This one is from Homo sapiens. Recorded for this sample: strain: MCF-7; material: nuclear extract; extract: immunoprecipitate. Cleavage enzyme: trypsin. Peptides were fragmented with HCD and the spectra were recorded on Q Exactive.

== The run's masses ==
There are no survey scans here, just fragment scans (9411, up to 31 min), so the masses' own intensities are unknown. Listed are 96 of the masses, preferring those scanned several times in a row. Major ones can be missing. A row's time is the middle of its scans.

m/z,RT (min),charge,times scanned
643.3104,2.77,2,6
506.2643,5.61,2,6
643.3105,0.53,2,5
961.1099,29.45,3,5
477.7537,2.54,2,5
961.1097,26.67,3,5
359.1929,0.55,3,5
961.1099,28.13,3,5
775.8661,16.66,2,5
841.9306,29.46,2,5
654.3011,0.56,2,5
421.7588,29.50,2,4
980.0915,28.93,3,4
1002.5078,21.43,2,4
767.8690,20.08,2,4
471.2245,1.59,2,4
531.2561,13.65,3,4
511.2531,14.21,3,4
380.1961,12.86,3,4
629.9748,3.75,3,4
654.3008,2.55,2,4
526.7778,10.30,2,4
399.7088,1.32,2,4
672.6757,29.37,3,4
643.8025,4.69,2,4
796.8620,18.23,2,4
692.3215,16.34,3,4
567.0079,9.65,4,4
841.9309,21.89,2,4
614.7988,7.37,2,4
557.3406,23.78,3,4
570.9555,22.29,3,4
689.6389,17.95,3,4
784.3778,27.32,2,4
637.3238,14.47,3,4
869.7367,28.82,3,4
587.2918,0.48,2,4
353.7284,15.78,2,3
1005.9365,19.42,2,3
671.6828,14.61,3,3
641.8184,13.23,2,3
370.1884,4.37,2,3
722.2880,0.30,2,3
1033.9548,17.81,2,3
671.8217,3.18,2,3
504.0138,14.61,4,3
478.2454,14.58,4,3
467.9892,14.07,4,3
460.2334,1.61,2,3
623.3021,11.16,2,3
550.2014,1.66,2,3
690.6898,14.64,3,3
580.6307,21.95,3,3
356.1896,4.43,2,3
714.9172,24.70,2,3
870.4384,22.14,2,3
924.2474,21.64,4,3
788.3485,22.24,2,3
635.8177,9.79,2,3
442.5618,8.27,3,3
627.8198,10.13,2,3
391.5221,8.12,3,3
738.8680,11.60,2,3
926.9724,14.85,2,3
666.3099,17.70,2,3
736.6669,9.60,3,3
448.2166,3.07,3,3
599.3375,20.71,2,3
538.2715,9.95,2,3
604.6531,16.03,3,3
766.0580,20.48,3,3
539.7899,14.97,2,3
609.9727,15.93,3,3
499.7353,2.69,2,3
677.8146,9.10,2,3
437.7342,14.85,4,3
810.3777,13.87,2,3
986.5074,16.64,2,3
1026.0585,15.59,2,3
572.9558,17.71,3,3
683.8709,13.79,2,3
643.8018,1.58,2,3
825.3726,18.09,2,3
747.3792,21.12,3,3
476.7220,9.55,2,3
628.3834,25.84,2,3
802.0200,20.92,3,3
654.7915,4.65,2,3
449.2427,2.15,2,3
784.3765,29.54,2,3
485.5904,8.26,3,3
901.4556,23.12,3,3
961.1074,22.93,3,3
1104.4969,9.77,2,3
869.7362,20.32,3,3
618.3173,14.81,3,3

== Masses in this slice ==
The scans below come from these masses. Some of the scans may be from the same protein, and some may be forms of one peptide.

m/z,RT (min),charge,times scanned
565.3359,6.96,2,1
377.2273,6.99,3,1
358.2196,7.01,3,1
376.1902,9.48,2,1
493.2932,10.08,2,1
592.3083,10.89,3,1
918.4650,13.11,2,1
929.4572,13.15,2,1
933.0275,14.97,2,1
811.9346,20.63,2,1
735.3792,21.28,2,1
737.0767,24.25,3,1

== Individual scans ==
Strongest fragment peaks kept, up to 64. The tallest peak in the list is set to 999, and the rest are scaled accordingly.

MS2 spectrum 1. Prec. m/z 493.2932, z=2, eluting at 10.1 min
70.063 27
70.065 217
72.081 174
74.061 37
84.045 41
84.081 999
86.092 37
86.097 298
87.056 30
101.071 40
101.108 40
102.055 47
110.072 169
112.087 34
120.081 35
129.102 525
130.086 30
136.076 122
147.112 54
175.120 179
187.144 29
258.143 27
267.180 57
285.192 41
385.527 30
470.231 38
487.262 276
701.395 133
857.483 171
Annotation: 175.120 [y_1 +R], 487.262 [y_4 +PSQ], 701.395 [y_6 +TI], 857.483 [y_8 +GV], 285.192 [b_3 +KGV], 470.231 [y_4-NH3], 267.180 [b_3-H2O], 101.108 [a_1], 258.143 [internal-GVT], 70.065 [Imm-P], 72.081 [Imm-V], 74.061 [Imm-T], 84.045 [Imm-Q-NH3], 84.081 [Imm-K-NH3], 86.097 [Imm-L/I], 101.071 [Imm-Q], 112.087 [Imm-R-NH3]
Peptide matches:
#1 KGVTIPSQR, near certain
Source protein: Phosphatidylinositol 3,4,5-trisphosphate 3-phosphatase and dual-specificity protein phosphatase PTEN (PTEN, P60484)

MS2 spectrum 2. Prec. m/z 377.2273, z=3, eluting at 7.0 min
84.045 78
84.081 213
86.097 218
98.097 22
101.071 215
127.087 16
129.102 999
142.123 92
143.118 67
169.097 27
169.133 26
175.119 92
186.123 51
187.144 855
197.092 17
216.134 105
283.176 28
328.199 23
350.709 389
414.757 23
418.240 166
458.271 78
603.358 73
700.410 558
Annotation: 175.119 [y_1 +R], 418.240 [y_4 +GSV], 603.358 [y_5 +K[Carbamidomethyl]], 700.410 [y_6 +P], 350.709 [y_6++], 414.757 [y_7++ +K], 458.271 [y_8++ +S], 187.144 [a_2], 216.134 [internal-SK], 283.176 [internal-PK[Carbamidomethyl]], 84.081 [Imm-K-NH3], 86.097 [Imm-L/I]
Peptide matches:
#1 TISKPK[Carbamidomethyl]GSVR, likely

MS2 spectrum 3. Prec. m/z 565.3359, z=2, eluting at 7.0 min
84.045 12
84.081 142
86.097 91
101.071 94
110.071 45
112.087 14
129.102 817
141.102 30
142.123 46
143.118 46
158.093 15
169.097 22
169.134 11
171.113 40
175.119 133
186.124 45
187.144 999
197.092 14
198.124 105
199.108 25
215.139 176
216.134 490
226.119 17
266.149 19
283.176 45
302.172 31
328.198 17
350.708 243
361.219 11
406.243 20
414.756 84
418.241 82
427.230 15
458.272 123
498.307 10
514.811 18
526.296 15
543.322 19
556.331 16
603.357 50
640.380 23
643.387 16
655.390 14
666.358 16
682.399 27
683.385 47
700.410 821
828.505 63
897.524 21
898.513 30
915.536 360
Annotation: 175.119 [y_1 +R], 361.219 [y_3 +SV], 418.241 [y_4 +G], 603.357 [y_5 +K[Carbamidomethyl]], 700.410 [y_6 +P], 350.708 [y_6++], 828.505 [y_7 +K], 414.756 [y_7++], 915.536 [y_8 +S], 458.272 [y_8++], 514.811 [y_9++ +I], 215.139 [b_2 +TI], 302.172 [b_3 +S], 158.093 [y_1-NH3], 682.399 [y_6-H2O], 683.385 [y_6-NH3], 406.243 [y_7-NH3++], 897.524 [y_8-H2O], 898.513 [y_8-NH3], 187.144 [a_2], 556.331 [parent-H2O++], 198.124 [internal-SK-H2O], 216.134 [internal-SK], 283.176 [internal-PK[Carbamidomethyl]], 427.230 [internal-PK[Carbamidomethyl]GS], 498.307 [internal-SKPK[Carbamidomethyl]], 526.296 [internal-PK[Carbamidomethyl]GSV], 84.081 [Imm-K-NH3], 86.097 [Imm-L/I], 112.087 [Imm-R-NH3]
Peptide matches:
#1 TISKPK[Carbamidomethyl]GSVR, very likely

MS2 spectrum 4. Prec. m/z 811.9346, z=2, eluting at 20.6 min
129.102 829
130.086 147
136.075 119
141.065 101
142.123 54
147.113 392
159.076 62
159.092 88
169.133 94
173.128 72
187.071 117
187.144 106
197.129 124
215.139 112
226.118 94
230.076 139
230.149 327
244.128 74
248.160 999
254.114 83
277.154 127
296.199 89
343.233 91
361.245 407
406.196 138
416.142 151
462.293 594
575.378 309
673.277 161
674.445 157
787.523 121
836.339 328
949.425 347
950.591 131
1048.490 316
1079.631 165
Annotation: 147.113 [y_1 +K], 248.160 [y_2 +T], 361.245 [y_3 +L], 462.293 [y_4 +T], 575.378 [y_5 +L], 674.445 [y_6 +V], 787.523 [y_7 +L], 950.591 [y_8 +Y], 1079.631 [y_9 +E], 187.071 [b_2 +AD], 416.142 [b_4 +ND], 673.277 [b_6 +KE], 836.339 [b_7 +Y], 949.425 [b_8 +L], 1048.490 [b_9 +V], 129.102 [y_1-H2O], 130.086 [y_1-NH3], 230.149 [y_2-H2O], 343.233 [y_3-H2O], 159.076 [a_2], 187.144 [internal-LT-CO], 197.129 [internal-LT-H2O], 215.139 [internal-LT], 230.076 [internal-DN], 244.128 [internal-DK], 277.154 [internal-YL], 406.196 [internal-EYL], 136.075 [Imm-Y]
Peptide matches:
#1 ADNDKEYLVLTLTK, near certain
Source protein: Phosphatidylinositol 3,4,5-trisphosphate 3-phosphatase and dual-specificity protein phosphatase PTEN (PTEN, P60484)

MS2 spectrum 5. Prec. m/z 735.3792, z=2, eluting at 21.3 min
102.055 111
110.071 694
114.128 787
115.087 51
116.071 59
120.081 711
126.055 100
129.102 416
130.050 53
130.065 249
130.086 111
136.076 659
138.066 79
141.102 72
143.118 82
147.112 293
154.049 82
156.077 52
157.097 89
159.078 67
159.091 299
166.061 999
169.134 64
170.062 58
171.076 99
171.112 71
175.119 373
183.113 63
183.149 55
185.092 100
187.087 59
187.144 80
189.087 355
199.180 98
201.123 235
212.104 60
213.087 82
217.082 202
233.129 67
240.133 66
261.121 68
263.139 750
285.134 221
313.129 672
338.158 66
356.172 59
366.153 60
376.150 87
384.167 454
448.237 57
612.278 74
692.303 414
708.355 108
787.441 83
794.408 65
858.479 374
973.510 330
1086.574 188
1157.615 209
Annotation: 175.119 [y_1 +R], 787.441 [y_8], 858.479 [y_9 +A], 973.510 [y_10 +D], 166.061 [b_1 +[Formyl]-H], 313.129 [b_2 +F], 384.167 [b_3 +A], 612.278 [b_5 +LD], 366.153 [b_3-H2O], 138.066 [a_1], 285.134 [a_2], 356.172 [a_3], 143.118 [internal-VA-CO], 171.112 [internal-VA], 183.113 [internal-TV-H2O], 201.123 [internal-TV], 110.071 [Imm-H], 120.081 [Imm-F]
Peptide matches:
#1 [Formyl]-HFALDAAATVAAQR, likely
Source protein: Angiomotin (AMOT, Q4VCS5), if the peptide is right

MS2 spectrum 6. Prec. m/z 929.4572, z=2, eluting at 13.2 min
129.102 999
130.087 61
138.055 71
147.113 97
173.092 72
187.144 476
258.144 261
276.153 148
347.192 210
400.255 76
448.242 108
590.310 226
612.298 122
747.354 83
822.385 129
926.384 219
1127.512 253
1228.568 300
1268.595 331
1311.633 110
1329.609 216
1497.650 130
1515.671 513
Annotation: 147.113 [y_1 +K], 276.153 [y_2 +E], 347.192 [y_3 +A], 448.242 [y_4 +T], 590.310 [y_6 +AA], 1127.512 [y_11], 1228.568 [y_12 +T], 1329.609 [y_13 +T], 1515.671 [y_15 +GE], 822.385 [y_16++ +K], 400.255 [b_4], 1268.595 [b_12], 129.102 [y_1-H2O], 130.087 [y_1-NH3], 258.144 [y_2-H2O], 1497.650 [y_15-H2O], 747.354 [b_15-H2O++], 187.144 [a_2], 173.092 [internal-AT]
Peptide matches:
#1 TLKGETTTEAVDAATAEK + a sodium ion in place of a proton (+21.982 Da) (site open), very likely
Source protein: Immunoglobulin G-binding protein G (spg, P06654, Streptococcus sp.), a common contaminant

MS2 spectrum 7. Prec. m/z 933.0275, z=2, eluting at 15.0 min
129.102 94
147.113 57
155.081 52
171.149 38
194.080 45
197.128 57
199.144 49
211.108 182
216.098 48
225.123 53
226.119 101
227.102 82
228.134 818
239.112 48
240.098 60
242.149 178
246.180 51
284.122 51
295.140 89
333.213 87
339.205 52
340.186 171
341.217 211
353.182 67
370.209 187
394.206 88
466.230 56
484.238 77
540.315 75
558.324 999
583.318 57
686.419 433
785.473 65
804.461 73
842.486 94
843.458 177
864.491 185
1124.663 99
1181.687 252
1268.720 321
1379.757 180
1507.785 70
Annotation: 147.113 [y_1 +K], 246.180 [y_2 +V], 333.213 [y_3 +S], 558.324 [y_6 +PGA], 686.419 [y_7 +K], 1124.663 [y_11], 1181.687 [y_12 +G], 1268.720 [y_13 +S], 228.134 [b_2 +VQ], 341.217 [b_3 +L], 129.102 [y_1-H2O], 540.315 [y_6-H2O], 1379.757 [y_14-NH3], 211.108 [b_2-NH3], 155.081 [internal-GP], 216.098 [internal-QS], 226.119 [internal-PGA], 227.102 [internal-PE], 242.149 [internal-QL], 284.122 [internal-GPE], 340.186 [internal-PEL], 370.209 [internal-QLQ]
Peptide matches:
#1 VQLQQSGPELVKPGASVK, near certain

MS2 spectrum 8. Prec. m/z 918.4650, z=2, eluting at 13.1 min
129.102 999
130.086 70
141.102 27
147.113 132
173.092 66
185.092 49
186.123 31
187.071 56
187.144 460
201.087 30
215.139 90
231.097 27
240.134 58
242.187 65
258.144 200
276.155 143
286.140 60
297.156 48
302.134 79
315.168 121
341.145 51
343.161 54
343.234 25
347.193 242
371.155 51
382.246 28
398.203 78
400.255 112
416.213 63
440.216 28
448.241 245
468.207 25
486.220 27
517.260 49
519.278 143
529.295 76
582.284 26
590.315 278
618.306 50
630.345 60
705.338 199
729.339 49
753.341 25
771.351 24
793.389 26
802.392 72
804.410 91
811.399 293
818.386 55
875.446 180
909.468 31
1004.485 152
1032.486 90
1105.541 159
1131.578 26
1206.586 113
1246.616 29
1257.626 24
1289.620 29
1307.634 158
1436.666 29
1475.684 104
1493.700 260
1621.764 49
Relative to scan 6, this peptide measures about 21.98 Da lighter. Recurring here: scan 6's b_4, y_1, y_2, y_3, y_4 and y_6. Shifted by that mass: that scan's b_12 to 1246.616, y_11 to 1105.541, y_12 to 1206.586, y_13 to 1307.634, y_15 to 1493.700.
Annotation: 147.113 [y_1 +K], 276.155 [y_2 +E], 347.193 [y_3 +A], 448.241 [y_4 +T], 519.278 [y_5 +A], 590.315 [y_6 +A], 705.338 [y_7 +D], 804.410 [y_8 +V], 875.446 [y_9 +A], 1004.485 [y_10 +E], 1105.541 [y_11 +T], 1206.586 [y_12 +T], 1307.634 [y_13 +T], 1436.666 [y_14 +E], 1493.700 [y_15 +G], 811.399 [y_16++ +K], 215.139 [b_2 +TL], 343.234 [b_3 +K], 400.255 [b_4 +G], 529.295 [b_5 +E], 630.345 [b_6 +T], 1131.578 [b_11], 1246.616 [b_12 +D], 129.102 [y_1-H2O], 130.086 [y_1-NH3], 258.144 [y_2-H2O], 1289.620 [y_13-H2O], 1475.684 [y_15-H2O], 802.392 [y_16-H2O++], 382.246 [b_4-H2O], 187.144 [a_2], 909.468 [parent-H2O++], 173.092 [internal-AT], 186.123 [internal-KG], 187.071 [internal-GE], 201.087 [internal-EA], 231.097 [internal-ET], 242.187 [internal-LK], 286.140 [internal-AVD], 297.156 [internal-KGE-H2O], 302.134 [internal-TEA], 315.168 [internal-KGE], 416.213 [internal-KGET]
Peptide matches:
#1 TLKGETTTEAVDAATAEK, near certain
Source protein: Immunoglobulin G-binding protein G (spg, P06654, Streptococcus sp.), a common contaminant

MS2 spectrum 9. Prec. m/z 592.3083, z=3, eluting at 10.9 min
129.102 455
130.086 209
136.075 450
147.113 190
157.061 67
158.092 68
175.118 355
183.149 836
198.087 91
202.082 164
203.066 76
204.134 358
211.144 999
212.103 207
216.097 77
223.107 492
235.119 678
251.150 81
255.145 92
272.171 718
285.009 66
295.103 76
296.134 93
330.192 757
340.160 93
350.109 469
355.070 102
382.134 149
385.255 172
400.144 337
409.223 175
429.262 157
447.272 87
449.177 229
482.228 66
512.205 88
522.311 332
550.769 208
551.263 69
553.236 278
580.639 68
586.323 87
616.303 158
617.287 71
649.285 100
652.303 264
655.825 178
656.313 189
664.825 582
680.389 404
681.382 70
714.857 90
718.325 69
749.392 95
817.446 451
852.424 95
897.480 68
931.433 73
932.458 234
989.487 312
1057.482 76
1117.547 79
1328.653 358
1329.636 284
Annotation: 175.118 [y_1 +R], 272.171 [y_2 +P], 385.255 [y_3 +L], 522.311 [y_4 +H], 680.389 [y_6 +SA], 817.446 [y_7 +H], 409.223 [y_7++], 932.458 [y_8 +D], 989.487 [y_9 +G], 1117.547 [y_10 +Q], 616.303 [y_11++ +N], 1328.653 [y_12 +P], 664.825 [y_12++], 235.119 [b_2 +HP], 447.272 [b_4 +LV], 158.092 [y_1-NH3], 255.145 [y_2-NH3], 550.769 [y_10-NH3++], 655.825 [y_12-H2O++], 656.313 [y_12-NH3++], 330.192 [b_3-H2O], 429.262 [b_4-H2O], 183.149 [internal-PL-CO], 211.144 [internal-PL], 212.103 [internal-PN], 251.150 [internal-HL], 296.134 [internal-HSA], 340.160 [internal-PNQ]
Peptide matches:
#1 HPLVPNQGDHSAHLPR, near certain
Source protein: Angiomotin (AMOT, Q4VCS5)

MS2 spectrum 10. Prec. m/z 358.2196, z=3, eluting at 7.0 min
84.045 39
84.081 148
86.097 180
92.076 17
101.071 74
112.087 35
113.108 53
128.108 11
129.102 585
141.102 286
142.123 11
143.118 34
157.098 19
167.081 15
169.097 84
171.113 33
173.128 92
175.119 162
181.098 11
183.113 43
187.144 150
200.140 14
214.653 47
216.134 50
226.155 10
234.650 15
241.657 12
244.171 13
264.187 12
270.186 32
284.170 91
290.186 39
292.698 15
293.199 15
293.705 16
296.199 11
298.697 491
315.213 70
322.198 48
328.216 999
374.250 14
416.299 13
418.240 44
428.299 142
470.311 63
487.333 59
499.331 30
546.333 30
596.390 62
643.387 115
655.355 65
Relative to scan 3, the neutral mass is about 57.02 Da lighter. The peaks in common include scan 3's y_1 and y_4. Shifted by that mass, divided by the ion's charge: scan 3's y_5 to 546.333, y_6 to 643.387, y_6++ to 322.198.
Annotation: 175.119 [y_1 +R], 418.240 [y_4 +GSV], 546.333 [y_5 +K], 643.387 [y_6 +P], 322.198 [y_6++], 187.144 [a_2], 84.081 [Imm-K-NH3], 86.097 [Imm-L/I], 112.087 [Imm-R-NH3]
Peptide matches:
#1 TISKPKGSVR, very likely

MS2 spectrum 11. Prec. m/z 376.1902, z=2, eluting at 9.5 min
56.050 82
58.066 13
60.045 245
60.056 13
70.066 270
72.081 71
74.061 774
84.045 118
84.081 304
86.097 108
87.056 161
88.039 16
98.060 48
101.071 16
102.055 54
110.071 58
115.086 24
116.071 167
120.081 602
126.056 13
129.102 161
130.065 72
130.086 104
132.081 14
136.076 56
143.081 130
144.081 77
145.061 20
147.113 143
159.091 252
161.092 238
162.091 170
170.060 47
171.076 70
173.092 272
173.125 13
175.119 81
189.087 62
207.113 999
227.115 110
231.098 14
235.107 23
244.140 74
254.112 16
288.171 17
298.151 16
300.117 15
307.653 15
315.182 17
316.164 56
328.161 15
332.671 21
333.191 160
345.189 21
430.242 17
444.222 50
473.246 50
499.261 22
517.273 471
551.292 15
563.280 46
Annotation: 175.119 [y_1 +R], 333.191 [y_3 +AS], 430.242 [y_4 +P], 517.273 [y_5 +S], 235.107 [b_2 +AY], 244.140 [y_2-H2O], 315.182 [y_3-H2O], 316.164 [y_3-NH3], 499.261 [y_5-H2O], 207.113 [a_2], 60.045 [Imm-S], 70.066 [Imm-P], 136.076 [Imm-Y]
Peptide matches:
#1 AYSPASR, very likely
Source protein: E3 ubiquitin-protein ligase RNF213 (RNF213, Q63HN8)

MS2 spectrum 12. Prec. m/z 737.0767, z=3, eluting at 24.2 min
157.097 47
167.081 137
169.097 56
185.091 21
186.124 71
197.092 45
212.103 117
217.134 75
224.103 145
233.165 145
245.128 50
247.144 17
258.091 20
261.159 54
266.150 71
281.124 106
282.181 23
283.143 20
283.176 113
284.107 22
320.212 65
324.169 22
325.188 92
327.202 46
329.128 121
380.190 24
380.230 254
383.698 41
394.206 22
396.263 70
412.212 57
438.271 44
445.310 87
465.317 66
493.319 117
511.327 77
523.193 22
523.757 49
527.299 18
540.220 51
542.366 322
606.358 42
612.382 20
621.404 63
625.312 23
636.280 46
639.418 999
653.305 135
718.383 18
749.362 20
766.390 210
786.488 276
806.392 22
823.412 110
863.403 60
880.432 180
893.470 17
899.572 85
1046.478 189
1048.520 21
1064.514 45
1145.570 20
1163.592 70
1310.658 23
Annotation: 445.310 [y_3 +K[Carbamidomethyl]IK], 542.366 [y_4 +P], 639.418 [y_5 +P], 320.212 [y_5++], 786.488 [y_6 +F], 899.572 [y_7 +I], 258.091 [b_2 +C[Carbamidomethyl]P], 329.128 [b_3 +A], 540.220 [b_5 +PN], 653.305 [b_6 +L], 766.390 [b_7 +L], 823.412 [b_8 +G], 880.432 [b_9 +G], 1064.514 [b_11 +PS], 1163.592 [b_12 +V], 1310.658 [b_13 +F], 523.193 [b_5-NH3], 636.280 [b_6-NH3], 749.362 [b_7-NH3], 806.392 [b_8-NH3], 863.403 [b_9-NH3], 1145.570 [b_12-H2O], 625.312 [a_6], 157.097 [internal-PS-CO], 167.081 [internal-PS-H2O], 169.097 [internal-PA], 185.091 [internal-PS], 212.103 [internal-PN], 217.134 [internal-FP-CO], 233.165 [internal-FI-CO], 245.128 [internal-FP], 247.144 [internal-VF], 261.159 [internal-FI], 266.150 [internal-PAP], 283.176 [internal-PK[Carbamidomethyl]], 325.188 [internal-PNL], 380.190 [internal-PAPN], 380.230 [internal-PPK[Carbamidomethyl]], 396.263 [internal-PK[Carbamidomethyl]I], 438.271 [internal-PNLL], 527.299 [internal-FPPK[Carbamidomethyl]], 606.358 [internal-PAPNLL]
Peptide matches:
#1 C[Carbamidomethyl]PAPNLLGGPSVFIFPPK[Carbamidomethyl]IK, toss-up
#2 C[Carbamidomethyl]PAPNLLGGPSVFIFPPKIK[Carbamidomethyl], long shot
These differ only in where the modification sits.

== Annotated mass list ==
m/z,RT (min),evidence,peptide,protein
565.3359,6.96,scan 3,TISKPK[Carbamidomethyl]GSVR,-
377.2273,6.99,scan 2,TISKPK[Carbamidomethyl]GSVR (uncertain),-
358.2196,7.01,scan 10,TISKPKGSVR,-
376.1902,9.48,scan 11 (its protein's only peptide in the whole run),AYSPASR,RNF213 (rests on one peptide)
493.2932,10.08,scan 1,KGVTIPSQR,PTEN
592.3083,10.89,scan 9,HPLVPNQGDHSAHLPR,AMOT
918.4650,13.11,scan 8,TLKGETTTEAVDAATAEK,"spg of Streptococcus sp., a contaminant"
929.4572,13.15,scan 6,"TLKGETTTEAVDAATAEK, carrying a sodium ion in place of a proton (+21.982 Da) at an undetermined site","spg of Streptococcus sp., a contaminant"
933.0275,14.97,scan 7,VQLQQSGPELVKPGASVK,-
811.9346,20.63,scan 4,ADNDKEYLVLTLTK,PTEN
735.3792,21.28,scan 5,[Formyl]-HFALDAAATVAAQR (uncertain),"AMOT, if the peptide is right"
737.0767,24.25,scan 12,C[Carbamidomethyl]PAPNLLGGPSVFIFPPK[Carbamidomethyl]IK (uncertain),-

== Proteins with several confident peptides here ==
- Scans 1 and 4: 2 peptides of Phosphatidylinositol 3,4,5-trisphosphate 3-phosphatase and dual-specificity protein phosphatase PTEN (PTEN, P60484). These scans cover residues 164-172 and 309-322 of its 403 residues.